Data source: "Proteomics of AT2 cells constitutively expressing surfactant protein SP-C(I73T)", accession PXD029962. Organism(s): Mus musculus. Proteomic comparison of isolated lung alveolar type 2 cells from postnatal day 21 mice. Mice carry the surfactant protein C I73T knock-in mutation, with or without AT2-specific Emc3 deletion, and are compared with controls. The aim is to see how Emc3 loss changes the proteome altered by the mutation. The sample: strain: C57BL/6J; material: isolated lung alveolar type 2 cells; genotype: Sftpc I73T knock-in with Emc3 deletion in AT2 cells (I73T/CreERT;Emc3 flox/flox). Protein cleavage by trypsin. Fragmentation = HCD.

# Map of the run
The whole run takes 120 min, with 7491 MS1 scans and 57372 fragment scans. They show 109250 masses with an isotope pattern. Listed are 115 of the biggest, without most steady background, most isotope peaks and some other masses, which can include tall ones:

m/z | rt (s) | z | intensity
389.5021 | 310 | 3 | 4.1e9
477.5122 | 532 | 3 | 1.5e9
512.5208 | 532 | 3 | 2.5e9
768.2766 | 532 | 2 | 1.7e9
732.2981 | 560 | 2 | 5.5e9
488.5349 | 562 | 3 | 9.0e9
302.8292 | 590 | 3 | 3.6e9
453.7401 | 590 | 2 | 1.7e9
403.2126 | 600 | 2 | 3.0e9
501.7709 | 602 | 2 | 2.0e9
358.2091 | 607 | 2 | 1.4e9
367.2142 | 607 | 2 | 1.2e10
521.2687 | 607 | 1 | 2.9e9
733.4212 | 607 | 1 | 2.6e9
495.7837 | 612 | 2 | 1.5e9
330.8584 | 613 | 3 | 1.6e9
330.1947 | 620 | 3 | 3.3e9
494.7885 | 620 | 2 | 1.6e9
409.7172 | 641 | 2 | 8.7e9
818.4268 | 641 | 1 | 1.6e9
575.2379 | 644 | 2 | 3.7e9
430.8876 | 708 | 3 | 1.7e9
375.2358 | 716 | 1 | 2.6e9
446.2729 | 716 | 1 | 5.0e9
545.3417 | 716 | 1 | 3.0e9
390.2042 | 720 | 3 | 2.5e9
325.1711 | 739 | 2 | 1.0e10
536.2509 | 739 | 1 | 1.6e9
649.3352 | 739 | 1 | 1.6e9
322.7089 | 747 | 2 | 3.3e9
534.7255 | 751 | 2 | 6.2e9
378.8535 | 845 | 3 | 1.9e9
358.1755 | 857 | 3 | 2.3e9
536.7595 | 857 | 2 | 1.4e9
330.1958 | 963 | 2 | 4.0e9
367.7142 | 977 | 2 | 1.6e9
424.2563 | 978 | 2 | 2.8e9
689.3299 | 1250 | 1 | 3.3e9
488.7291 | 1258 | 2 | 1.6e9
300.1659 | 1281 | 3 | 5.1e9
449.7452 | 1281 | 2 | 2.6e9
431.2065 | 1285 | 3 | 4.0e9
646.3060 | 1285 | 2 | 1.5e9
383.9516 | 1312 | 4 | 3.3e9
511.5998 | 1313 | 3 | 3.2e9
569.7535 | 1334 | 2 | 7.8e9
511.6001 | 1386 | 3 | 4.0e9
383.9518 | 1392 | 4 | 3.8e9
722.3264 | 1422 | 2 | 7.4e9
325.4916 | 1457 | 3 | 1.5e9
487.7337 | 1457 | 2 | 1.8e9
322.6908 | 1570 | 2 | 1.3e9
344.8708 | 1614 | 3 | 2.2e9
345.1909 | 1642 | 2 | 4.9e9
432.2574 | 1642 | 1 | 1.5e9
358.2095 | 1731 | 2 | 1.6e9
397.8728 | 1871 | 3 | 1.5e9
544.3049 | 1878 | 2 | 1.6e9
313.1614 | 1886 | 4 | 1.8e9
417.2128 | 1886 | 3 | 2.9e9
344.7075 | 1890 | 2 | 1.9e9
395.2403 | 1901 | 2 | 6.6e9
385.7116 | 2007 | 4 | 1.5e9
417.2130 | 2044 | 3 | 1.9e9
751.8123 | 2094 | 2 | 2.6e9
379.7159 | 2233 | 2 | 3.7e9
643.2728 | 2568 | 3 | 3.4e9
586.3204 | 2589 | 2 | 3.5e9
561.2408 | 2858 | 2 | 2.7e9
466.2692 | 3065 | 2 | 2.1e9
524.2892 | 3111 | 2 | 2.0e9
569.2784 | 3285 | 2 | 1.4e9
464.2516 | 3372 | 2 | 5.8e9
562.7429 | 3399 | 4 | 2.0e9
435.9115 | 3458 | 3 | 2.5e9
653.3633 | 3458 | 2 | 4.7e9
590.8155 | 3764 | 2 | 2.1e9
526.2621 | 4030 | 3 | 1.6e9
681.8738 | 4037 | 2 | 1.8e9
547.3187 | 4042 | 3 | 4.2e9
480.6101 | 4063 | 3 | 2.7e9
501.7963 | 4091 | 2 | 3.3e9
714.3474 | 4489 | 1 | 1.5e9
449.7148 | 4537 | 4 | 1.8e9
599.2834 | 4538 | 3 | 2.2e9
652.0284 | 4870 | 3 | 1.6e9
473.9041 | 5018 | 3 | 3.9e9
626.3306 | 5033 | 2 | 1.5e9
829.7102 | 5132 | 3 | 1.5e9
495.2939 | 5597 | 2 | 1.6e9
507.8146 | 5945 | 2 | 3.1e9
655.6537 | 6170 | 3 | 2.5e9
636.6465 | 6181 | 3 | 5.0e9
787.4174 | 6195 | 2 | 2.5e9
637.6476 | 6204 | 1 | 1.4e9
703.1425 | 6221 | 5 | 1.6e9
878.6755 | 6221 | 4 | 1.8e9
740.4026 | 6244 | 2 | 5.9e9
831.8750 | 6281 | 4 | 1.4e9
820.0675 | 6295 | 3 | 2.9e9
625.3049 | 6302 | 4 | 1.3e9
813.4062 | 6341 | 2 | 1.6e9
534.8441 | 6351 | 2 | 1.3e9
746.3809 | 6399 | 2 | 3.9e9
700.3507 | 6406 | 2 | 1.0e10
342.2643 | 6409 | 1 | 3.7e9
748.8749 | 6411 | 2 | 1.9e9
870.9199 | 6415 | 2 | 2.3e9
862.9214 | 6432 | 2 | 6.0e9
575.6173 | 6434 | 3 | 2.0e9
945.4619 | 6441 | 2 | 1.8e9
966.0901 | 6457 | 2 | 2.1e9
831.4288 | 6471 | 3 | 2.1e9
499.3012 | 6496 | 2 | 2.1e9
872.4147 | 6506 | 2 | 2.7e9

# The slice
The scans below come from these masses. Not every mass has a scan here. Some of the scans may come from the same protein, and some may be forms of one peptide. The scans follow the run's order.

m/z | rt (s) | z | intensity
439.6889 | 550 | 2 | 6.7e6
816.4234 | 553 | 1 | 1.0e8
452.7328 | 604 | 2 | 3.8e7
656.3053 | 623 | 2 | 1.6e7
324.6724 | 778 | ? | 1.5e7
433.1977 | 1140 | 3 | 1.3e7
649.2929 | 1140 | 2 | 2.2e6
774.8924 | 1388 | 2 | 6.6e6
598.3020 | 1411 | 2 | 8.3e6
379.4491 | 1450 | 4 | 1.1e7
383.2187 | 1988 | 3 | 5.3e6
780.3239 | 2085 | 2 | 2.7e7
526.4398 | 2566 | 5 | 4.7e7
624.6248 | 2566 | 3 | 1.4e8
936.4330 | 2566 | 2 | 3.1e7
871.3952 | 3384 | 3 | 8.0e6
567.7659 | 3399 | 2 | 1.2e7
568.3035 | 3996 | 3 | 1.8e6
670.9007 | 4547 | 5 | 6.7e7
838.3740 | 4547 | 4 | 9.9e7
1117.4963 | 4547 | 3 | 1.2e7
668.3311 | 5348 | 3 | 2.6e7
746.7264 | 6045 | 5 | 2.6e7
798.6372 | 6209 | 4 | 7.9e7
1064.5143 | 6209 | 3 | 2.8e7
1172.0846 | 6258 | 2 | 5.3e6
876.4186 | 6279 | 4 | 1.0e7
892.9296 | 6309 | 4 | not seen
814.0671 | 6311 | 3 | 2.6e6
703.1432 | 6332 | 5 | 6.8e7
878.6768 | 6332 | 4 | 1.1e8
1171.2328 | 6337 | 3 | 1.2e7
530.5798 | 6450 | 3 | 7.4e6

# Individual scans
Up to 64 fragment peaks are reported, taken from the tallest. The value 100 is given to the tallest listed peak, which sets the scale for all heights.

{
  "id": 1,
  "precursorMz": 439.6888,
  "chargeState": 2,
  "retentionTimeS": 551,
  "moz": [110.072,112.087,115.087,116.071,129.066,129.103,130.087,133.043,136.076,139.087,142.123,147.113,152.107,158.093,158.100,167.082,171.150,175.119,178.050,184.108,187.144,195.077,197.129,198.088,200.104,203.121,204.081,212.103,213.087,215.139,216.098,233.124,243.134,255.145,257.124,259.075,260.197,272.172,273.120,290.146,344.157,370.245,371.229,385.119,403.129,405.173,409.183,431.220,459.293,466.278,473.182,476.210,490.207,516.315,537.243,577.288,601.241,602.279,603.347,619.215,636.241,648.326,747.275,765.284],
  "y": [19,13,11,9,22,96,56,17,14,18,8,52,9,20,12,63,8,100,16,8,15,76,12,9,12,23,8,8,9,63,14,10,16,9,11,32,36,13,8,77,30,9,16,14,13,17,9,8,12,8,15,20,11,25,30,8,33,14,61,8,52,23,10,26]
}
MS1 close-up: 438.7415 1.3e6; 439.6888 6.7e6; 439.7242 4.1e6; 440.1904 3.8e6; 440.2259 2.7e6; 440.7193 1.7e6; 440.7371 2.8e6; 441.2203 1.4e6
Fragment ions: y1 = 175.12, y2 = 290.15, y3 = 405.17, y4 = 476.21, y5 = 636.24, y6 = 765.28, b2 = 243.13, y1-NH3 = 158.09, y2-NH3 = 273.12, y5-NH3 = 619.22, y6-H2O = 747.28, a2 = 215.14, Imm-R-NH3 = 112.09, Imm-C(cam) = 133.04
Candidates, best first:
1. LEC(+57.02)ADDR (99%)
From: Albumin (ALB, P02769, Bos taurus), a common contaminant

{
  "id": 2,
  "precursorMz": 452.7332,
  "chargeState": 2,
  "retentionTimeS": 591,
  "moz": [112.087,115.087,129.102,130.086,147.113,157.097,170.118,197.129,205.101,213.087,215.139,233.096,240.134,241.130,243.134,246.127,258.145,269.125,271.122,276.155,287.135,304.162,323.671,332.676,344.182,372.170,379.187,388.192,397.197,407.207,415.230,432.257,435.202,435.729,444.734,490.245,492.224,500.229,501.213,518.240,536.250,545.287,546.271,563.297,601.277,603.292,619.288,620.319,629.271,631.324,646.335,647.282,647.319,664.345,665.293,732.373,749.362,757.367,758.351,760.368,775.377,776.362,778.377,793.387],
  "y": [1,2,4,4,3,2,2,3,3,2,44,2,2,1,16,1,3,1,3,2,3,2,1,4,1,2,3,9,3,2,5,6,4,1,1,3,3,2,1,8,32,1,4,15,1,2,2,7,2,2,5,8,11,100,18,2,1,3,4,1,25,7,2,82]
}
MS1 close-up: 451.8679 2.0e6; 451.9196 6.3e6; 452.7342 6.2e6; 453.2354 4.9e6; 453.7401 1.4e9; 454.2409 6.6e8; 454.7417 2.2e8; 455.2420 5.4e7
Fragment ions: y1 = 147.11, y2 = 276.16, y3 = 432.26, b2 = 243.13, b6 = 758.35, y1-H2O = 129.10, y1-NH3 = 130.09, y2-H2O = 258.15, y3-NH3 = 415.23, a2 = 215.14, Imm-R-NH3 = 112.09
Candidates, best first:
1. IET(-18.01)M(+15.99)REK (30%)
2. none of these (70%)
From: Albumin (ALB, P02769, Bos taurus), a common contaminant, if the peptide is right

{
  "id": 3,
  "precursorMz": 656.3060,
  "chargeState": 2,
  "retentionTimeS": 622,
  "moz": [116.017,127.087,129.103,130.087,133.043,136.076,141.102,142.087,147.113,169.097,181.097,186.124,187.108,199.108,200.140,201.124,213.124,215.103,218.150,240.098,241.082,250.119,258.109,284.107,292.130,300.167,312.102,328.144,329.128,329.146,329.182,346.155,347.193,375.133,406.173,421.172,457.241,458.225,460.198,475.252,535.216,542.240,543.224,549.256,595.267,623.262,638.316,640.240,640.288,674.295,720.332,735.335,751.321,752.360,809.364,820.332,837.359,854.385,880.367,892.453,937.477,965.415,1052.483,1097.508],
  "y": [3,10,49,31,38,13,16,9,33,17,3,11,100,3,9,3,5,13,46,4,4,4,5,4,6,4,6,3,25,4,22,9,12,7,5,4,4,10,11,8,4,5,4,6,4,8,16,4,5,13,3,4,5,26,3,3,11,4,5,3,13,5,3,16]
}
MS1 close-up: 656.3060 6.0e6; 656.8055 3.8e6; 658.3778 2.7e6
Fragment ions: y1 = 147.11, y2 = 218.15, y3 = 347.19, y4 = 475.25, y5 = 638.32, y6 = 752.36, y7 = 937.48, y8 = 1097.51, y8(2+) = 549.26, b2 = 215.10, b3 = 375.13, b5 = 674.30, b6 = 837.36, b7 = 965.42, y1-H2O = 129.10, y1-NH3 = 130.09, y2-H2O = 200.14, y2-NH3 = 201.12, y3-H2O = 329.18, y4-H2O = 457.24, y4-NH3 = 458.23, y6-NH3 = 735.34, b4-H2O = 542.24, b4-NH3 = 543.22, b6-NH3 = 820.33, a2 = 187.11, a6 = 809.36, int QE-H2O = 240.10, int QE = 258.11, int YQ = 292.13, int K(+57.02)N = 300.17, int QEA = 329.15, int C(+57.02)K(+57.02) = 346.16, int NYQ = 406.17, int YQE = 421.17, int C(+57.02)K(+57.02)N = 460.20, int NYQE = 535.22, int C(+57.02)K(+57.02)NY = 623.26, Imm-C(cam) = 133.04, Imm-Y = 136.08
Candidates, best first:
1. DVC(+57.02)K(+57.02)NYQEAK (75%)
2. none of these (25%)
From: Albumin (ALB, P02769, Bos taurus), a common contaminant, if the peptide is right

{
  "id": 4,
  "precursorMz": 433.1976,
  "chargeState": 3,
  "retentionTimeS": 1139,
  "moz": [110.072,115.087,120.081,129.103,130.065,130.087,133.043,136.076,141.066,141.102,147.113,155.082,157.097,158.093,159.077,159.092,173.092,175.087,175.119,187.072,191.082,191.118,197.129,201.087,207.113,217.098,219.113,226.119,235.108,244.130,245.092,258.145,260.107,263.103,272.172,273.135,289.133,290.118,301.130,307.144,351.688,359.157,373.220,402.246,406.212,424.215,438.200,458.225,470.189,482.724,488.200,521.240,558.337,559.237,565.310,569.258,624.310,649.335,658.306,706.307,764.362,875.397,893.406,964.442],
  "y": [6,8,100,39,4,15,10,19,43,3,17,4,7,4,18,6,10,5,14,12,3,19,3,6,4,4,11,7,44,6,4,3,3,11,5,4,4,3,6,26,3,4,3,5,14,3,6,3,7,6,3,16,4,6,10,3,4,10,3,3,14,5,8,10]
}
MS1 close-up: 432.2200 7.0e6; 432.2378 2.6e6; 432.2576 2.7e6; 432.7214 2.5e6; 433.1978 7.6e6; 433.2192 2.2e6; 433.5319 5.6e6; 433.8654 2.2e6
Fragment ions: y1 = 147.11, y2 = 307.14, y3 = 406.21, y4 = 521.24, y5 = 649.34, y6 = 764.36, y7 = 893.41, y8 = 964.44, y8(2+) = 482.72, b2 = 187.07, y1-H2O = 129.10, y1-NH3 = 130.09, y2-H2O = 289.13, y2-NH3 = 290.12, y7-H2O = 875.40, y7-H2O(2+) = 438.20, a2 = 159.08, int AE-CO = 173.09, int FA-CO = 191.12, int AE = 201.09, int FA = 219.11, int DF-CO = 235.11, int DK = 244.13, int VC(+57.02) = 260.11, int DF = 263.10, int DKD = 359.16, int DKDV = 458.23, int EDKD = 488.20, Imm-F = 120.08, Imm-C(cam) = 133.04
Candidates, best first:
1. ADFAEDKDVC(+57.02)K (99%)
From: Albumin (ALB, P02769, Bos taurus), a common contaminant

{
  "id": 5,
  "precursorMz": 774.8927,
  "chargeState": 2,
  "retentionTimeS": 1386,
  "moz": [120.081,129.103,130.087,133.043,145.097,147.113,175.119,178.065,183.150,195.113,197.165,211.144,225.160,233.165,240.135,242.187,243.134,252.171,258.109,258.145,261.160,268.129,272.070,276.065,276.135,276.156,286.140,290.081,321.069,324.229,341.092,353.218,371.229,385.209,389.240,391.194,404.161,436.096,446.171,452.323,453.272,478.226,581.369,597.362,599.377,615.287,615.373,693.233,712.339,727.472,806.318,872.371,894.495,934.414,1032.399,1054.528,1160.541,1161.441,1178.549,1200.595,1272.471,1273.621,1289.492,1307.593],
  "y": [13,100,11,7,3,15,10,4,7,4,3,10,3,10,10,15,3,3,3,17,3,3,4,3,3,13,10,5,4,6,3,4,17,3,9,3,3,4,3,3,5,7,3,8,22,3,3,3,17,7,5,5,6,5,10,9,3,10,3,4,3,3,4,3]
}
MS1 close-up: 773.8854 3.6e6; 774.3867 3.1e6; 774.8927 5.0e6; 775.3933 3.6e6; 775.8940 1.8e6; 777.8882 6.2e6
Fragment ions: y1 = 147.11, y2 = 276.16, y3 = 389.24, y5 = 615.37, y9 = 1178.55, y10 = 1307.59, b2 = 242.19, b3 = 371.23, b6 = 806.32, b7 = 934.41, b9 = 1160.54, b10 = 1273.62, y1-H2O = 129.10, y1-NH3 = 130.09, y2-H2O = 258.15, y5-H2O = 597.36, b2-NH3 = 225.16, b3-H2O = 353.22, int C(+57.02)DK = 404.16, int C(+57.02)C(+57.02)D = 436.10, Imm-C(cam) = 133.04
Candidates, best first:
1. LKEC(+57.02)C(+57.02)DKP(+15.99)LLEK (70%)
2. none of these (30%)
From: Albumin (ALB, P02769, Bos taurus), a common contaminant, if the peptide is right

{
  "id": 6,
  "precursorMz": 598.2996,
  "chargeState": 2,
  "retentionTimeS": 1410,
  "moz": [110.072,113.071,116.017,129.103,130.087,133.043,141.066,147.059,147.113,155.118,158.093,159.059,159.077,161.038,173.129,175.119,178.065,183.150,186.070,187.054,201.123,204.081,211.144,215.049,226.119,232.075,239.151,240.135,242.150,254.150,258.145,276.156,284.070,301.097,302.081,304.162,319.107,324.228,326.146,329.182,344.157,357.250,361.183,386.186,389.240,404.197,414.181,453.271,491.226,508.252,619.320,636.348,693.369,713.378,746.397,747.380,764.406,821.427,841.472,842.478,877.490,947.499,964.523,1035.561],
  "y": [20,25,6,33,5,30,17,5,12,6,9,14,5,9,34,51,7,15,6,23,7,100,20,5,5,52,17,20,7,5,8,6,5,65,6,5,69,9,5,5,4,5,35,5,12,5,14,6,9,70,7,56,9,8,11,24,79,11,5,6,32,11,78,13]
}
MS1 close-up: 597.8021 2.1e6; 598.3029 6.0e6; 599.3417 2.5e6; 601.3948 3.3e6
Fragment ions: y1 = 175.12, y2 = 304.16, y3 = 361.18, y4 = 508.25, y5 = 636.35, y6 = 764.41, y7 = 877.49, y8 = 964.52, y9 = 1035.56, b2 = 232.08, b3 = 319.11, y1-NH3 = 158.09, y3-NH3 = 344.16, y4-NH3 = 491.23, y5-NH3 = 619.32, y6-H2O = 746.40, y6-NH3 = 747.38, y8-NH3 = 947.50, b3-H2O = 301.10, b4-H2O = 414.18, a1 = 133.04, a2 = 204.08, int AS-H2O = 141.07, int AS = 159.08, int SI-CO = 173.13, int SI = 201.12, int IQ = 242.15, int SIQ = 329.18
Candidates, best first:
1. C(+57.02)ASIQKFGER (50%)
2. C(+57.02)ASLQKFGER (50%)
From: Albumin (ALB, P02769, Bos taurus), a common contaminant

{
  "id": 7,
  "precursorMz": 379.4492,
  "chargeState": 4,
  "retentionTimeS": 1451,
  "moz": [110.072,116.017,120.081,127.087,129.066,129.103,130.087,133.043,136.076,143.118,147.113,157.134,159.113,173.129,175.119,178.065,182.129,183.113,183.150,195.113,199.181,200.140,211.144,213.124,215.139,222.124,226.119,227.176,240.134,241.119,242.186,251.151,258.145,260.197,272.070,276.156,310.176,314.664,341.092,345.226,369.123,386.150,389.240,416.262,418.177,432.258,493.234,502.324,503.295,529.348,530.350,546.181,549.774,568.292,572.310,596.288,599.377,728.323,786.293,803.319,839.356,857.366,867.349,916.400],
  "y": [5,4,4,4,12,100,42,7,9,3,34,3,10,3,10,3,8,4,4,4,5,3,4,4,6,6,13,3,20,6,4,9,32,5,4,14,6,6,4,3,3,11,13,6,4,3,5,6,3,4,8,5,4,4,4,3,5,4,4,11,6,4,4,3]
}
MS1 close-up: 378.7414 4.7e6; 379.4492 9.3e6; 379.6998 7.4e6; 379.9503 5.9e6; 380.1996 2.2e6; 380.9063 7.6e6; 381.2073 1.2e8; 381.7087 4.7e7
Fragment ions: y1 = 147.11, y2 = 276.16, y3 = 389.24, y4 = 502.32, y5 = 599.38, b2 = 242.19, b7 = 916.40, y1-H2O = 129.10, y1-NH3 = 130.09, y2-H2O = 258.15, int C(+57.02)D(-18.01)K = 386.15, int KEC(+57.02) = 418.18, int C(+57.02)C(+57.02)D(-18.01)K = 546.18, Imm-C(cam) = 133.04
Candidates, best first:
1. LKEC(+57.02)C(+57.02)D(-18.01)KPLLEK (50%)
2. LKE(-18.01)C(+57.02)C(+57.02)DKPLLEK (40%)
From: Albumin (ALB, P02769, Bos taurus), a common contaminant

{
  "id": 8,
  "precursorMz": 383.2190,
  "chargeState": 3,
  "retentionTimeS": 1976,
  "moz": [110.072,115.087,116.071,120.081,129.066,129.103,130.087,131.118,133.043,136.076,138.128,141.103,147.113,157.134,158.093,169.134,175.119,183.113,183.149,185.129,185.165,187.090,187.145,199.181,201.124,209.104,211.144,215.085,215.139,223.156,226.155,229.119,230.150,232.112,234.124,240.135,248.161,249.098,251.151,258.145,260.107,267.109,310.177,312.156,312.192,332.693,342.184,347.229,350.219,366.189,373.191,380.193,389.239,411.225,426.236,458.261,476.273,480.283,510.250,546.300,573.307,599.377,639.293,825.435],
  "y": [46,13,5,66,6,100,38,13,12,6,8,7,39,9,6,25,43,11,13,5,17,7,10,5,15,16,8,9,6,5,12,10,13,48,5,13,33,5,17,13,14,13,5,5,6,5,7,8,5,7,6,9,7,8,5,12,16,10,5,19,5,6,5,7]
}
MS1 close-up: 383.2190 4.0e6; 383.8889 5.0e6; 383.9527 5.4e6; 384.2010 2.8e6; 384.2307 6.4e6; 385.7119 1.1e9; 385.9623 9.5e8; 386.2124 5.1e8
Fragment ions: y1 = 147.11, y2 = 248.16, y3 = 347.23, y4 = 476.27, b2 = 226.16, b4 = 426.24, b5 = 573.31, y1-H2O = 129.10, y1-NH3 = 130.09, y2-H2O = 230.15, y2-NH3(2+) = 116.07, y4-H2O = 458.26, Imm-F = 120.08
Candidates, best first:
1. PKAEFVEVTK (99%)
From: Albumin (ALB, P02769, Bos taurus), a common contaminant

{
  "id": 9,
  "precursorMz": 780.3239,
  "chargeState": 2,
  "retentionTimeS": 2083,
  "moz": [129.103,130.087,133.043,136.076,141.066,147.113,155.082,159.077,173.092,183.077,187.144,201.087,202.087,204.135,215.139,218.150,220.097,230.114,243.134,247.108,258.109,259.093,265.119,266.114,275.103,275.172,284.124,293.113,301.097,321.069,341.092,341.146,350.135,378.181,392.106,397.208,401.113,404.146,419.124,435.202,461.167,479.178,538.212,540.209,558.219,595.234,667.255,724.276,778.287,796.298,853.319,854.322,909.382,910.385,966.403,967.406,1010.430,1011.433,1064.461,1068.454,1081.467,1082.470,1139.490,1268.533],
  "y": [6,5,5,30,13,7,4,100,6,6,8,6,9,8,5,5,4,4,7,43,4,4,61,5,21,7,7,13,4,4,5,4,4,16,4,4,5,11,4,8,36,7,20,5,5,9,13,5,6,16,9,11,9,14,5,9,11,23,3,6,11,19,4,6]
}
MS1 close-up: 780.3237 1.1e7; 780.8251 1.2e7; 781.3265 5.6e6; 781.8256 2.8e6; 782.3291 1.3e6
Fragment ions: y1 = 147.11, y2 = 218.15, y3 = 378.18, y4 = 538.21, y5 = 667.26, y6 = 796.30, y7 = 909.38, y8 = 1010.43, y9 = 1081.47, b2 = 293.11, b3 = 479.18, y1-H2O = 129.10, y1-NH3 = 130.09, y6-H2O = 778.29, b2-H2O = 275.10, b3-H2O = 461.17, a2 = 265.12, int C(+57.02)C(+57.02)A = 392.11, int EEC(+57.02)-H2O = 401.11, int EEC(+57.02) = 419.12, Imm-C(cam) = 133.04, Imm-Y = 136.08
Candidates, best first:
1. EYE(+57.02)ATLEEC(+57.02)C(+57.02)AK (75%)
2. none of these (25%)
From: Albumin (ALB, P02769, Bos taurus), a common contaminant, if the peptide is right

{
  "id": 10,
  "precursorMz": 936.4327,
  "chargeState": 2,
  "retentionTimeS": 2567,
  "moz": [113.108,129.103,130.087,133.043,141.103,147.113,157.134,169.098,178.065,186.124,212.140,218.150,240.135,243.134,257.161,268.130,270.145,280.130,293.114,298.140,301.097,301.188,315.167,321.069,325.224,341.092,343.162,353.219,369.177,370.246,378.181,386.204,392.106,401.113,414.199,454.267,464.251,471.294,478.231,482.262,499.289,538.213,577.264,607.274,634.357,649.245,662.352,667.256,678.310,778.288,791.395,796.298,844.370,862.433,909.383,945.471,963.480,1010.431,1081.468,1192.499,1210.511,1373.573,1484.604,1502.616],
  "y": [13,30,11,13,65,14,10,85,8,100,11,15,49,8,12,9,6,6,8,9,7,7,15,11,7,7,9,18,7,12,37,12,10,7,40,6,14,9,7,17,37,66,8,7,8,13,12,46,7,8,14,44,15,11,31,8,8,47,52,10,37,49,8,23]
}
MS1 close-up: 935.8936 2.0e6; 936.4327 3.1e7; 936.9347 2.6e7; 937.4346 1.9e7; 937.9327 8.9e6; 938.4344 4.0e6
Fragment ions: y1 = 147.11, y2 = 218.15, y3 = 378.18, y4 = 538.21, y5 = 667.26, y6 = 796.30, y7 = 909.38, y8 = 1010.43, y9 = 1081.47, y10 = 1210.51, y11 = 1373.57, y12 = 1502.62, y13(2+) = 844.37, b3 = 370.25, b4 = 499.29, b5 = 662.35, b6 = 791.40, b7 = 862.43, b8 = 963.48, y1-H2O = 129.10, y1-NH3 = 130.09, y5-H2O = 649.25, y6-H2O = 778.29, y10-H2O = 1192.50, y12-H2O = 1484.60, b3-NH3 = 353.22, b4-NH3 = 482.26, b8-H2O = 945.47, a2 = 157.13, a4 = 471.29, a5 = 634.36, int LE = 243.13, int AK(+57.02) = 257.16, int EY = 293.11, int K(+57.02)E = 315.17, int C(+57.02)C(+57.02) = 321.07, int AK(+57.02)E = 386.20, int C(+57.02)C(+57.02)A = 392.11, int K(+57.02)EY = 478.23, int K(+57.02)EYE = 607.27, Imm-C(cam) = 133.04
Candidates, best first:
1. LAK(+57.02)EYEATLEEC(+57.02)C(+57.02)AK (85%)
2. none of these (15%)
From: Albumin (ALB, P02769, Bos taurus), a common contaminant

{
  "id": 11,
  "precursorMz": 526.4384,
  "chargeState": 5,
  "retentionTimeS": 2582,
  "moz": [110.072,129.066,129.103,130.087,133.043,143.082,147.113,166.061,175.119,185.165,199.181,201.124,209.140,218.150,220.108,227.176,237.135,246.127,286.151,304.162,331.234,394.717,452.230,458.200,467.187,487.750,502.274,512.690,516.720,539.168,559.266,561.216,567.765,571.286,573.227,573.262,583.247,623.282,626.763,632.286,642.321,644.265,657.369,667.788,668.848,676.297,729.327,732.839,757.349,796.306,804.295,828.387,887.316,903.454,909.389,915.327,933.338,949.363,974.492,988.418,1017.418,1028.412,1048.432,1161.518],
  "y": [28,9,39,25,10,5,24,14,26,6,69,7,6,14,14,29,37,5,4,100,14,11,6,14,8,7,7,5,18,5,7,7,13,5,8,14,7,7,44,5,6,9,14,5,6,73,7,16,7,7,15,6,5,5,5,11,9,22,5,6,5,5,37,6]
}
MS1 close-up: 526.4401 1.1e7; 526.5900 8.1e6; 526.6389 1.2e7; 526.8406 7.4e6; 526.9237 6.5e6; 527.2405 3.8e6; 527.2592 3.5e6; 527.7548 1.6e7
Fragment ions: y1 = 147.11, y2 = 218.15, y3 = 331.23, y7(2+) = 394.72, y8 = 903.45, y8(2+) = 452.23, y9 = 974.49, y9(2+) = 487.75, y10(2+) = 567.77, y11(2+) = 632.29, b2 = 237.14, b10(2+) = 626.76, y1-H2O = 129.10, y1-NH3 = 130.09, y2-NH3 = 201.12, y11-H2O(2+) = 623.28, b9-H2O(2+) = 561.22, a2 = 209.14, int ADDR = 458.20, Imm-H = 110.07, Imm-C(cam) = 133.04
Candidates, best first:
1. VHKEC(+57.02)C(+57.02)H(+15.99)GDLLEC(+57.02)ADDRADLAK (35%)
2. none of these (65%)
From: Albumin (ALB, P02769, Bos taurus), a common contaminant, if the peptide is right

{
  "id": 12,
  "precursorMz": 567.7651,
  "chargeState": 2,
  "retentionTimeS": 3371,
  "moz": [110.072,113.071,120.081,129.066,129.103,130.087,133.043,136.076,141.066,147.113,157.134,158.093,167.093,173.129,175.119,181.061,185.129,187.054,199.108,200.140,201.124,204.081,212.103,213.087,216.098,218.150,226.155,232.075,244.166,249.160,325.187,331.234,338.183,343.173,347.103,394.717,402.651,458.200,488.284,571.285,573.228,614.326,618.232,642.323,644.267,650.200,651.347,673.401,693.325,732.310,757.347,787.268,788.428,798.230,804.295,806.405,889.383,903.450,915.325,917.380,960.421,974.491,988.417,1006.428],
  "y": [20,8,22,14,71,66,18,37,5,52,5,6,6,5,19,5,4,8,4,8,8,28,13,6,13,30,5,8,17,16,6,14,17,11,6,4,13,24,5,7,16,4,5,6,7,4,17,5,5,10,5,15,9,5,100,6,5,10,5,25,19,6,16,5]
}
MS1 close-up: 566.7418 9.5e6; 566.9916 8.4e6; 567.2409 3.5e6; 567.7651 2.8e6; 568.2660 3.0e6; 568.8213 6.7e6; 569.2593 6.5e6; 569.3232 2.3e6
Fragment ions: y1 = 147.11, y2 = 218.15, y3 = 331.23, y6 = 673.40, y7 = 788.43, y7(2+) = 394.72, y8 = 903.45, y9 = 974.49, b2 = 232.08, b3 = 347.10, b5 = 618.23, b7 = 804.30, b7(2+) = 402.65, b8 = 917.38, b9 = 988.42, y1-H2O = 129.10, y1-NH3 = 130.09, y2-H2O = 200.14, y2-NH3 = 201.12, b7-NH3 = 787.27, a1 = 133.04, a2 = 204.08, a8 = 889.38, a9 = 960.42, int LA-CO = 157.13, int LA = 185.13, int DRA = 343.17, int ADDR = 458.20
Candidates, best first:
1. C(+57.02)ADDRADLAK (99%)
From: Albumin (ALB, P02769, Bos taurus), a common contaminant

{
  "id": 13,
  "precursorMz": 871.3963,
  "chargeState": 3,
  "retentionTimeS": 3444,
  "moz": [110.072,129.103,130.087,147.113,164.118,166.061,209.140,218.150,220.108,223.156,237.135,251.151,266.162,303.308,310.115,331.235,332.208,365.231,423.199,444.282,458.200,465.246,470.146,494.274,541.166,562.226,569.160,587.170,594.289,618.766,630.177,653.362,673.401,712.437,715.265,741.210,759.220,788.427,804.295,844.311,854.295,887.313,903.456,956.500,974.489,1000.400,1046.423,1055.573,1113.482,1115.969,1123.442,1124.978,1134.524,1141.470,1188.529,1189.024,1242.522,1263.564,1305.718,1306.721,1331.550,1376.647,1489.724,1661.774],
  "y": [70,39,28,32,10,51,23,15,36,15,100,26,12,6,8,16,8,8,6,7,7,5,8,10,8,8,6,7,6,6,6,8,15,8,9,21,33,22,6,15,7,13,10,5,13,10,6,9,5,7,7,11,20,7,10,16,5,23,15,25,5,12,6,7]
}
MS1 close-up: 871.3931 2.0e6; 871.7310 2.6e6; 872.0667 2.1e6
Compared with scan 12, this peptide measures about 1477.65 Da heavier. Shared peaks include that scan's y1, y2, y3, y6, y7, y8 and y9. Shifted by that mass, divided by the ion's charge: that scan's b7(2+) to 1141.47 (b19(2+) here).
Fragment ions: y1 = 147.11, y2 = 218.15, y3 = 331.24, y6 = 673.40, y7 = 788.43, y8 = 903.46, y9 = 974.49, y10 = 1134.52, y11 = 1263.56, y12 = 1376.65, y13 = 1489.72, y15 = 1661.77, y20(2+) = 1188.53, b2 = 237.14, b3 = 365.23, b4 = 494.27, b9 = 1123.44, b9(2+) = 562.23, b10(2+) = 618.77, b19(2+) = 1141.47, y1-H2O = 129.10, y1-NH3 = 130.09, y19-NH3(2+) = 1115.97, b20-H2O(2+) = 1189.02, a2 = 209.14, int HK = 266.16, int HGD = 310.12, int HGDL = 423.20, int ADDR = 458.20, int C(+57.02)HGD = 470.15, int EC(+57.02)C(+57.02)H = 587.17, Imm-H = 110.07
Candidates, best first:
1. VHKEC(+57.02)C(+57.02)HGDLLEC(+57.02)ADDRADLAK (99%)
From: Albumin (ALB, P02769, Bos taurus), a common contaminant

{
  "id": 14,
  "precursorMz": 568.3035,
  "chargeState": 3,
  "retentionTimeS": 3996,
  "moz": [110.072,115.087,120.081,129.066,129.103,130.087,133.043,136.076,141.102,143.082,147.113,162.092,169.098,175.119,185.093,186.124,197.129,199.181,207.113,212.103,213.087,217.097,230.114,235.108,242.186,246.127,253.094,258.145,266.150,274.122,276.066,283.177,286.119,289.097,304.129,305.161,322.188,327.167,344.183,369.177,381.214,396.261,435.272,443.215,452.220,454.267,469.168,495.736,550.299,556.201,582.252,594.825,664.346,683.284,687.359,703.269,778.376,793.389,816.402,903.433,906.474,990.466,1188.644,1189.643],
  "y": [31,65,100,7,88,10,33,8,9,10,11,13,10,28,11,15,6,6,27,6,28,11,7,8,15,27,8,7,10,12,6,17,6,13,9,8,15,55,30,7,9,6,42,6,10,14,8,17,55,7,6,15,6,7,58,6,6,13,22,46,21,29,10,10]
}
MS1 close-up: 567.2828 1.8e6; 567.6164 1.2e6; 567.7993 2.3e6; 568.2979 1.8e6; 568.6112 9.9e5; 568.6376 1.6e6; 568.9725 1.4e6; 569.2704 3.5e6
Fragment ions: y1 = 147.11, y5 = 664.35, y6 = 793.39, y7 = 906.47, y9 = 1188.64, y9(2+) = 594.83, b2 = 129.07, b3 = 289.10, y1-H2O = 129.10, y1-NH3 = 130.09, y2-H2O = 258.15, Imm-C(cam) = 133.04, y9 M+1 = 1189.64
Candidates, best first:
1. GAC(+57.02)LLPK(+57.02)IETMREK (40%)
2. none of these (60%)
From: Albumin (ALB, P02769, Bos taurus), a common contaminant, if the peptide is right

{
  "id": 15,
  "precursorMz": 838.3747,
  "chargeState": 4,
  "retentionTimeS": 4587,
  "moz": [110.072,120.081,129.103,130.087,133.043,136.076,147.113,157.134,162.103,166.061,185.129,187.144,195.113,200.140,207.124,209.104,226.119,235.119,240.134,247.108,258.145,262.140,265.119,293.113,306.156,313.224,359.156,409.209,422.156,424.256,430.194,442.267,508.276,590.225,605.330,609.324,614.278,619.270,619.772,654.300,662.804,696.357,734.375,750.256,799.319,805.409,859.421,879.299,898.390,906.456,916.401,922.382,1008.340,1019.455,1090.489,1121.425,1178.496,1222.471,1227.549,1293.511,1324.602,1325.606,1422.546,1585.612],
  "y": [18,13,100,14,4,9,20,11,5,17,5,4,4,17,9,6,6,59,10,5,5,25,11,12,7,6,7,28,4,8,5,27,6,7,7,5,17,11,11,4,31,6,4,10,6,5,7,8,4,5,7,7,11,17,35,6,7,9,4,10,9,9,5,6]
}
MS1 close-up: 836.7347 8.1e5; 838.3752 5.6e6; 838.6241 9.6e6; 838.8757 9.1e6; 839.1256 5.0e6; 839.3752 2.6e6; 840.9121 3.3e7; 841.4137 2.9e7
Fragment ions: y1 = 147.11, y2 = 262.14, y3 = 409.21, y4 = 508.28, y5 = 609.32, y6 = 696.36, y7 = 859.42, y8 = 1019.46, y9 = 1090.49, y10 = 1227.55, y10(2+) = 614.28, y11 = 1324.60, y11(2+) = 662.80, b2 = 185.13, b3 = 313.22, b4 = 442.27, b5 = 605.33, b6 = 734.38, b7 = 805.41, b8 = 906.46, y1-H2O = 129.10, y1-NH3 = 130.09, b4-H2O = 424.26, a2 = 157.13, int AK = 200.14, int PH-CO = 207.12, int HA = 209.10, int PH = 235.12, int KE-H2O = 240.13, int KE = 258.15, int EY-CO = 265.12, int EY = 293.11, int PHA = 306.16, int KDD = 359.16, int EYE = 422.16, int AKDD = 430.19, Imm-H = 110.07, Imm-F = 120.08, Imm-C(cam) = 133.04, Imm-Y = 136.08, y11 M+1 = 1325.61
Candidates, best first:
1. LAKEYEATLEEC(+57.02)C(+57.02)AKDDPHAC(+57.02)YSTVFDK (99%)
From: Albumin (ALB, P02769, Bos taurus), a common contaminant

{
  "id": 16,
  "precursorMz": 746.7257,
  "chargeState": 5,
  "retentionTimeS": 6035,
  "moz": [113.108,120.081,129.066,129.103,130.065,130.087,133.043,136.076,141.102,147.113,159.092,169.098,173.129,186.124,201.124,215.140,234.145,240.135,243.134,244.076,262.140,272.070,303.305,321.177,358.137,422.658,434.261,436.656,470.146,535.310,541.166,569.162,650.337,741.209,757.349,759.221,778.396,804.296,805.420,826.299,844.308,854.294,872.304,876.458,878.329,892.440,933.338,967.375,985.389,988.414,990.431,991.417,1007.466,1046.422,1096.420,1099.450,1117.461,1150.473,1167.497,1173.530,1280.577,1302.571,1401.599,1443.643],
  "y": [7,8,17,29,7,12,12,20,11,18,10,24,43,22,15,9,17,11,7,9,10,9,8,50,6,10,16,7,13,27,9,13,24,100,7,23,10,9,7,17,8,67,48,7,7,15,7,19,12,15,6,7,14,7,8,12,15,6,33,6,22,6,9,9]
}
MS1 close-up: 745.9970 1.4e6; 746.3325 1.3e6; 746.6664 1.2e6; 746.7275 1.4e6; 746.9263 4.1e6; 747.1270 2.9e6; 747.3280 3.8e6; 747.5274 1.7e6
Fragment ions: -
Candidates, best first: no confident match

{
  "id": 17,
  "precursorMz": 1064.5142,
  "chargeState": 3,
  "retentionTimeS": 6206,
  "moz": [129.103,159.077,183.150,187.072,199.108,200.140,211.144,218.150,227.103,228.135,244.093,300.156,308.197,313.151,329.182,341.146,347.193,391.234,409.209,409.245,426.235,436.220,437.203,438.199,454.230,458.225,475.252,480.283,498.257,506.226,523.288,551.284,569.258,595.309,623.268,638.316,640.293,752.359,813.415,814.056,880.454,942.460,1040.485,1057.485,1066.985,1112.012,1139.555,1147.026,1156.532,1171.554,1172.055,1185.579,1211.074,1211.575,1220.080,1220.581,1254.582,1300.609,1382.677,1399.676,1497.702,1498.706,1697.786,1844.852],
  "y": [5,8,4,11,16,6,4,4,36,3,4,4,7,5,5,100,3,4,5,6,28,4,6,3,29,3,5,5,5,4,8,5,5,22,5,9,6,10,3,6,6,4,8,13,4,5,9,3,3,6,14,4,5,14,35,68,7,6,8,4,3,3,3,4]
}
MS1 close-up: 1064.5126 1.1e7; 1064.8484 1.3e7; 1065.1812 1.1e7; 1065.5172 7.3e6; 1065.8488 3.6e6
Fragment ions: y2 = 218.15, y3 = 347.19, y4 = 475.25, y5 = 638.32, y6 = 752.36, y7 = 880.45, y8 = 1040.49, y9 = 1139.56, y10 = 1254.58, y11 = 1382.68, y12 = 1497.70, y14 = 1697.79, y15 = 1844.85, y20(2+) = 1171.55, y21(2+) = 1220.08, b2 = 187.07, b3 = 300.16, b6 = 640.29, b22(2+) = 1220.58, y1-H2O = 129.10, y2-H2O = 200.14, y3-H2O = 329.18, y4-NH3 = 458.23, y18-H2O(2+) = 1057.49, y21-H2O(2+) = 1211.07, b6-NH3 = 623.27, b22-H2O(2+) = 1211.58, a2 = 159.08, int IP-CO = 183.15, int PE-CO = 199.11, int IP = 211.14, int PE = 227.10, int NL = 228.14, int EN = 244.09, int LPP = 308.20, int PEN = 341.15, int PPLT = 409.25, int IPEN = 454.23, int PPLTA = 480.28, int PLTAD = 498.26, int PENLP = 551.28, int PPLTAD = 595.31, y20(2+) M+1 = 1172.06, y12 M+1 = 1498.71
Candidates, best first:
1. DAIPENLPPLTADFAEDKDVC(+57.02)KNYQEAK (99%)
From: Albumin (ALB, P02769, Bos taurus), a common contaminant

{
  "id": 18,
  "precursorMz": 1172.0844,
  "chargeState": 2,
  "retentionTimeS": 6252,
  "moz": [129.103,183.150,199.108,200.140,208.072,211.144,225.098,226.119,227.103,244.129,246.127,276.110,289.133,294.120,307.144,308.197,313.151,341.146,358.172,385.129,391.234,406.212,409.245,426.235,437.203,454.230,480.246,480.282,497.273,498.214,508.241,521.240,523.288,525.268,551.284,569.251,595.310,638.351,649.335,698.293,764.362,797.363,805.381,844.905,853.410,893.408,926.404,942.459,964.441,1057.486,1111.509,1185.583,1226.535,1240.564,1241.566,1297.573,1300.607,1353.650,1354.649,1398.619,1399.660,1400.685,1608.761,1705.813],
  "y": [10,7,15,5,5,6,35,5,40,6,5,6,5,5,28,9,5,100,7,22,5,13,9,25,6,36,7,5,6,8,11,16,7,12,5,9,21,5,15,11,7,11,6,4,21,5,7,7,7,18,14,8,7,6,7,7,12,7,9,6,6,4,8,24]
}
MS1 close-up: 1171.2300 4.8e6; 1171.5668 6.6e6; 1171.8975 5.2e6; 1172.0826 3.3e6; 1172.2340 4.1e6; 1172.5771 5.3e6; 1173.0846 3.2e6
Against scan 4, this peptide measures about 1045.58 Da heavier. The peaks in common include scan 4's y2, y3, y4, y5, y6, y7 and y8.
Fragment ions: y2 = 307.14, y3 = 406.21, y4 = 521.24, y5 = 649.34, y6 = 764.36, y7 = 893.41, y8 = 964.44, y9 = 1111.51, y10 = 1226.54, y11 = 1297.57, y12 = 1398.62, y14 = 1608.76, y15 = 1705.81, y15(2+) = 853.41, b5 = 525.27, b6 = 638.35, y1-H2O = 129.10, y2-H2O = 289.13, b5-NH3 = 508.24, a5 = 497.27, int LPP = 308.20, int PEN = 341.15, int PPLT = 409.25, int IPEN = 454.23, int PPLTA = 480.28, int PENLP = 551.28, int PPLTAD = 595.31
Candidates, best first:
1. AIPENLPPLTADFAEDKDVC(+57.02)K (99%)
From: Albumin (ALB, P02769, Bos taurus), a common contaminant

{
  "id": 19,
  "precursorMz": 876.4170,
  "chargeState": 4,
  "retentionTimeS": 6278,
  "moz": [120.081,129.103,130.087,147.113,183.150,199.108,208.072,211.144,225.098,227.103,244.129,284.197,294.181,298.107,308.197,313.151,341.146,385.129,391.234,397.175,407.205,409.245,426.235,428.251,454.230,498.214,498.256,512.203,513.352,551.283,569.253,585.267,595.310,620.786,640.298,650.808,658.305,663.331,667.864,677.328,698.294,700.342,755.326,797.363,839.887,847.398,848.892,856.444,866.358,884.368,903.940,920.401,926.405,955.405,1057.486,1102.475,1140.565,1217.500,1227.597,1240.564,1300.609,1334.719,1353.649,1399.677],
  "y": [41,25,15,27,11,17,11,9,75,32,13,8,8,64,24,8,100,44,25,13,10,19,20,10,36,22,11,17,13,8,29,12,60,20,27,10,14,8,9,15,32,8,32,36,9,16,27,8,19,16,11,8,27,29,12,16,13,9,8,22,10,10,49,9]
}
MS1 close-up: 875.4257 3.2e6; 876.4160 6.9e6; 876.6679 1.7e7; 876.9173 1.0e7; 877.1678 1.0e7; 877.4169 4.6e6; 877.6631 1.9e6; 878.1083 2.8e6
Fragment ions: y1 = 147.11, y2 = 298.11, y3 = 397.18, y4 = 512.20, y5 = 640.30, y6 = 755.33, y7 = 884.37, y8 = 955.41, y9 = 1102.48, y10 = 1217.50, y15(2+) = 848.89, b2 = 225.10, b3 = 385.13, b4 = 498.21, b5 = 569.25, b6 = 698.29, b7 = 797.36, b8 = 926.41, b10(2+) = 585.27, b11 = 1240.56, b11(2+) = 620.79, b12 = 1353.65, b12(2+) = 677.33, b15(2+) = 847.40, b16(2+) = 903.94, y1-H2O = 129.10, y1-NH3 = 130.09, y7-H2O = 866.36, y15-H2O(2+) = 839.89, int IP-CO = 183.15, int PE-CO = 199.11, int IP = 211.14, int PE = 227.10, int KD = 244.13, int LPP = 308.20, int PEN = 341.15, int PPLT = 409.25, int KDAI = 428.25, int IPEN = 454.23, int PLTAD = 498.26, int PENLP = 551.28, int PPLTAD = 595.31, Imm-F = 120.08
Candidates, best first:
1. SHC(+57.02)IAEVEKDAIPENLPPLTADFAEDKDVC(+47.98)K (90%)
From: Albumin (ALB, P02769, Bos taurus), a common contaminant

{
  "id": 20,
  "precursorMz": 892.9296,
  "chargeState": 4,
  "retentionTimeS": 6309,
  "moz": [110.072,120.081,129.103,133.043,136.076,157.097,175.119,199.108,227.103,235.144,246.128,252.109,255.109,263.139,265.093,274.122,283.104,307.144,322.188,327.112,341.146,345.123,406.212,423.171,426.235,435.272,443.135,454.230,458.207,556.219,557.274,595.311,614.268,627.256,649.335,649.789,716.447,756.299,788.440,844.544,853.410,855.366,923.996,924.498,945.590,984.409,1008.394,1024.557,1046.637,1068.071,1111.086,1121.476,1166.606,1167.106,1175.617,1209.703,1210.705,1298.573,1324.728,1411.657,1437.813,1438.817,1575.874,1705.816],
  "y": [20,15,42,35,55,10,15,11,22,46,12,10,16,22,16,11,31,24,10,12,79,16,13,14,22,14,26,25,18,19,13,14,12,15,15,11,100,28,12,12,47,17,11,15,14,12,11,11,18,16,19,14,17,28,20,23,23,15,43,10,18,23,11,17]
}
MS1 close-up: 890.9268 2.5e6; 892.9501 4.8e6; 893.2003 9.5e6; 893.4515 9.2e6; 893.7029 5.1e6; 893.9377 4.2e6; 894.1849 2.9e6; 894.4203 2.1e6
Fragment ions: y2 = 307.14, y3 = 406.21, y5 = 649.34, y15 = 1705.82, y15(2+) = 853.41, y1-H2O = 129.10, Imm-H = 110.07, Imm-F = 120.08, Imm-C(cam) = 133.04
Candidates, best first:
1. SH(+57.02)C(+57.02)IAEVEKDAIPENLPPLTADFAEDKDVC(+57.02)K (30%)
2. SHC(+57.02)IAEVEK(+57.02)DAIPENLPPLTADFAEDKDVC(+57.02)K (5%)
3. none of these (65%)
From: Albumin (ALB, P02769, Bos taurus), a common contaminant, if the peptide is right

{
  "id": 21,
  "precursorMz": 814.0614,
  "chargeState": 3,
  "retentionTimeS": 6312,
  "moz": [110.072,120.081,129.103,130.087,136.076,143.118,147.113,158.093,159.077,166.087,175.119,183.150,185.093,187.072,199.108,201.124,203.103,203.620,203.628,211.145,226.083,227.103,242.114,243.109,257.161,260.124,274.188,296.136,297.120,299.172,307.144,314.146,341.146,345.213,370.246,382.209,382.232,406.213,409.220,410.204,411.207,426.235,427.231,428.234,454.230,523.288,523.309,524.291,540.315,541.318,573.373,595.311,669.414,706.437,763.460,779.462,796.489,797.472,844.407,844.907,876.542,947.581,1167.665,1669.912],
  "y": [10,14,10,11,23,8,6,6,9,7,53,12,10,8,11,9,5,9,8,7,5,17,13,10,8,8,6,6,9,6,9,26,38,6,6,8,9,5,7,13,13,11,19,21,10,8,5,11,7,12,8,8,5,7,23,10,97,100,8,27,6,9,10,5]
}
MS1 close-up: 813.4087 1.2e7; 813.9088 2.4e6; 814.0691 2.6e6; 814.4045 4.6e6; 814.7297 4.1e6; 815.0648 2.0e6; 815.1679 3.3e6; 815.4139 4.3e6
Fragment ions: y1 = 147.11, y2 = 307.14, y3 = 406.21, y15(2+) = 844.41, b2 = 187.07, y1-H2O = 129.10, y1-NH3 = 130.09, a2 = 159.08, Imm-F = 120.08
Candidates, best first:
1. DAIPENLPPLT(-18.01)ADFAEDKDVC(+57.02)K (10%)
2. DAIPENLPPLTADFAEDKD(-18.01)VC(+57.02)K (5%)
3. DAIPENLPPLTAD(-18.01)FAEDKDVC(+57.02)K (5%)
4. DAIPENLPPLTADFAED(-18.01)KDVC(+57.02)K (5%)
5. none of these (75%)
From: Albumin (ALB, P02769, Bos taurus), a common contaminant, if the peptide is right

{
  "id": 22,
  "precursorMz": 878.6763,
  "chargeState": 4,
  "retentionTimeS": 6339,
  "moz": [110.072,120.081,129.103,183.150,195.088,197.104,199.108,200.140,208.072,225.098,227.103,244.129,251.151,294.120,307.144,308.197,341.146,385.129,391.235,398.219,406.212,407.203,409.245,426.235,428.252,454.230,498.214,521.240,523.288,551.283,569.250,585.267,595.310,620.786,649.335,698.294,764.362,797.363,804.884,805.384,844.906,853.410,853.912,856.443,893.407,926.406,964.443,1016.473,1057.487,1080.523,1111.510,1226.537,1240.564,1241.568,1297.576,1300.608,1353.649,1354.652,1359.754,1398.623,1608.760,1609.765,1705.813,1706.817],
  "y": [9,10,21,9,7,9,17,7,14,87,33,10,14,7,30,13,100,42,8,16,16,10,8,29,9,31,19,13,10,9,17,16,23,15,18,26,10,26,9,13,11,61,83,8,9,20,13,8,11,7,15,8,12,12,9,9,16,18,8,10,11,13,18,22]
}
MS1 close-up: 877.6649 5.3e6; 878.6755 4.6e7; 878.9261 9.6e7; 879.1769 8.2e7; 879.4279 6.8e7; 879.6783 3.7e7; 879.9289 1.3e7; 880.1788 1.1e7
Against scan 19, this peptide measures about 9.04 Da heavier. The peaks in common include scan 19's b5, b6, b7, b8, b10(2+), b11, b11(2+) and b12. Shifted by that mass: that scan's y2 to 307.14, y3 to 406.21, y4 to 521.24, y5 to 649.34, y6 to 764.36.
Fragment ions: y2 = 307.14, y3 = 406.21, y4 = 521.24, y5 = 649.34, y6 = 764.36, y7 = 893.41, y8 = 964.44, y9 = 1111.51, y10 = 1226.54, y11 = 1297.58, y12 = 1398.62, y14 = 1608.76, y14(2+) = 804.88, y15 = 1705.81, y15(2+) = 853.41, b2 = 225.10, b3 = 385.13, b4 = 498.21, b5 = 569.25, b6 = 698.29, b7 = 797.36, b8 = 926.41, b10(2+) = 585.27, b11 = 1240.56, b11(2+) = 620.79, b12 = 1353.65, y1-H2O = 129.10, a2 = 197.10, int PE-CO = 199.11, int PE = 227.10, int KD = 244.13, int LPP = 308.20, int PEN = 341.15, int PPLT = 409.25, int KDAI = 428.25, int IPEN = 454.23, int PENLP = 551.28, int PPLTAD = 595.31, Imm-H = 110.07, Imm-F = 120.08, y14(2+) M+1 = 805.38, y15(2+) M+1 = 853.91, b11 M+1 = 1241.57, b12 M+1 = 1354.65, y14 M+1 = 1609.77, y15 M+1 = 1706.82
Candidates, best first:
1. SHC(+57.02)IAEVEKDAIPENLPPLTADFAEDKDVC(+57.02)K (99%)
From: Albumin (ALB, P02769, Bos taurus), a common contaminant

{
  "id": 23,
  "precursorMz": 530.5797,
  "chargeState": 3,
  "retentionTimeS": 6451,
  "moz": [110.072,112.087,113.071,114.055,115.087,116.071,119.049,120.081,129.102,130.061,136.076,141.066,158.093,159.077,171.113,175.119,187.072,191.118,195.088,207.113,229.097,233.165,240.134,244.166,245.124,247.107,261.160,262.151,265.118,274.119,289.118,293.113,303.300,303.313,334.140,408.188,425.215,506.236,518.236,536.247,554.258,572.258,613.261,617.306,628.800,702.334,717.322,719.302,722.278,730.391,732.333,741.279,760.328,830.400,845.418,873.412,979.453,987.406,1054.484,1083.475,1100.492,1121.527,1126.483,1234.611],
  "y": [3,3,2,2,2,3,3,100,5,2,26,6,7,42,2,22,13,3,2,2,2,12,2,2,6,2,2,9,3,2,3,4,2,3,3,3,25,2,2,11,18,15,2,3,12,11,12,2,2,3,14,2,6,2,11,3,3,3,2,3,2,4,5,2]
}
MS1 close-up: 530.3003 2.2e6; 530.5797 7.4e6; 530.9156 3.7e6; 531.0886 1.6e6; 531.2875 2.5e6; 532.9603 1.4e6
Fragment ions: -
Candidates, best first: no reliable match

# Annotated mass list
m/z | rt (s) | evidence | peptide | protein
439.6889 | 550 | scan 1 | LEC(+57.02)ADDR | ALB of Bos taurus, a contaminant
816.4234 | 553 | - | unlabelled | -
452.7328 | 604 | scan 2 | IET(-18.01)M(+15.99)REK (only a guess) | ALB of Bos taurus, a contaminant, if the peptide is right
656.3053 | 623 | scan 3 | DVC(+57.02)K(+57.02)NYQEAK (uncertain) | ALB of Bos taurus, a contaminant, if the peptide is right
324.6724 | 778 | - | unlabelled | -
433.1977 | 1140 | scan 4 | ADFAEDKDVC(+57.02)K | ALB of Bos taurus, a contaminant
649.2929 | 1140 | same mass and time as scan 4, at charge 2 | ADFAEDKDVC(+57.02)K | ALB of Bos taurus, a contaminant
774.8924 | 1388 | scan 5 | LKEC(+57.02)C(+57.02)DKP(+15.99)LLEK (uncertain) | ALB of Bos taurus, a contaminant, if the peptide is right
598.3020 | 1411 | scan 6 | C(+57.02)ASIQKFGER (I or L uncertain) | ALB of Bos taurus, a contaminant
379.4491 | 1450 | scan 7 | LKEC(+57.02)C(+57.02)D(-18.01)KPLLEK (site uncertain) | ALB of Bos taurus, a contaminant
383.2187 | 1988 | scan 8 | PKAEFVEVTK | ALB of Bos taurus, a contaminant
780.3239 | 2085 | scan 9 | EYE(+57.02)ATLEEC(+57.02)C(+57.02)AK (uncertain) | ALB of Bos taurus, a contaminant, if the peptide is right
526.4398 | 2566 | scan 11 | VHKEC(+57.02)C(+57.02)H(+15.99)GDLLEC(+57.02)ADDRADLAK (only a guess) | ALB of Bos taurus, a contaminant, if the peptide is right
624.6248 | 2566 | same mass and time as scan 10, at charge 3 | LAK(+57.02)EYEATLEEC(+57.02)C(+57.02)AK | ALB of Bos taurus, a contaminant
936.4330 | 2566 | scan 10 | LAK(+57.02)EYEATLEEC(+57.02)C(+57.02)AK | ALB of Bos taurus, a contaminant
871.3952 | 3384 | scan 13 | VHKEC(+57.02)C(+57.02)HGDLLEC(+57.02)ADDRADLAK | ALB of Bos taurus, a contaminant
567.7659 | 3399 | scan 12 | C(+57.02)ADDRADLAK | ALB of Bos taurus, a contaminant
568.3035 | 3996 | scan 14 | GAC(+57.02)LLPK(+57.02)IETMREK (only a guess) | ALB of Bos taurus, a contaminant, if the peptide is right
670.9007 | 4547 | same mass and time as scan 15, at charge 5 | LAKEYEATLEEC(+57.02)C(+57.02)AKDDPHAC(+57.02)YSTVFDK | ALB of Bos taurus, a contaminant
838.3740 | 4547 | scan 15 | LAKEYEATLEEC(+57.02)C(+57.02)AKDDPHAC(+57.02)YSTVFDK | ALB of Bos taurus, a contaminant
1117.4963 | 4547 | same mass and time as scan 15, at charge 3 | LAKEYEATLEEC(+57.02)C(+57.02)AKDDPHAC(+57.02)YSTVFDK | ALB of Bos taurus, a contaminant
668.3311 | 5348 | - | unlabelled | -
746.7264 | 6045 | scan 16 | unlabelled | -
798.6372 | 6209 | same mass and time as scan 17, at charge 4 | DAIPENLPPLTADFAEDKDVC(+57.02)KNYQEAK | ALB of Bos taurus, a contaminant
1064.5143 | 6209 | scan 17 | DAIPENLPPLTADFAEDKDVC(+57.02)KNYQEAK | ALB of Bos taurus, a contaminant
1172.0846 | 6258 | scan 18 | AIPENLPPLTADFAEDKDVC(+57.02)K | ALB of Bos taurus, a contaminant
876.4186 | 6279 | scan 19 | SHC(+57.02)IAEVEKDAIPENLPPLTADFAEDKDVC(+47.98)K | ALB of Bos taurus, a contaminant
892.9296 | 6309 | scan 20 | SH(+57.02)C(+57.02)IAEVEKDAIPENLPPLTADFAEDKDVC(+57.02)K (only a guess) | ALB of Bos taurus, a contaminant, if the peptide is right
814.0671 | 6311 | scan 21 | DAIPENLPPLT(-18.01)ADFAEDKDVC(+57.02)K (only a guess) | ALB of Bos taurus, a contaminant, if the peptide is right
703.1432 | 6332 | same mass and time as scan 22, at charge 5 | SHC(+57.02)IAEVEKDAIPENLPPLTADFAEDKDVC(+57.02)K | ALB of Bos taurus, a contaminant
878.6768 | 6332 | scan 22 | SHC(+57.02)IAEVEKDAIPENLPPLTADFAEDKDVC(+57.02)K | ALB of Bos taurus, a contaminant
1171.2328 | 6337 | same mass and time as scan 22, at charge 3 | SHC(+57.02)IAEVEKDAIPENLPPLTADFAEDKDVC(+57.02)K | ALB of Bos taurus, a contaminant
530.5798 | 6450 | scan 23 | unlabelled | -

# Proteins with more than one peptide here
- Scans 1, 4, 6, 7, 8, 10, 12, 13, 15, 17, 18, 19 and 22: 12 peptides of Albumin (ALB, P02769, Bos taurus), a common contaminant. These scans cover residues 223-232, 247-256, 264-285, 298-346 and 372-399 of its 607 residues. Scans 2, 3, 5, 9, 11, 14, 20 and 21 may belong here too.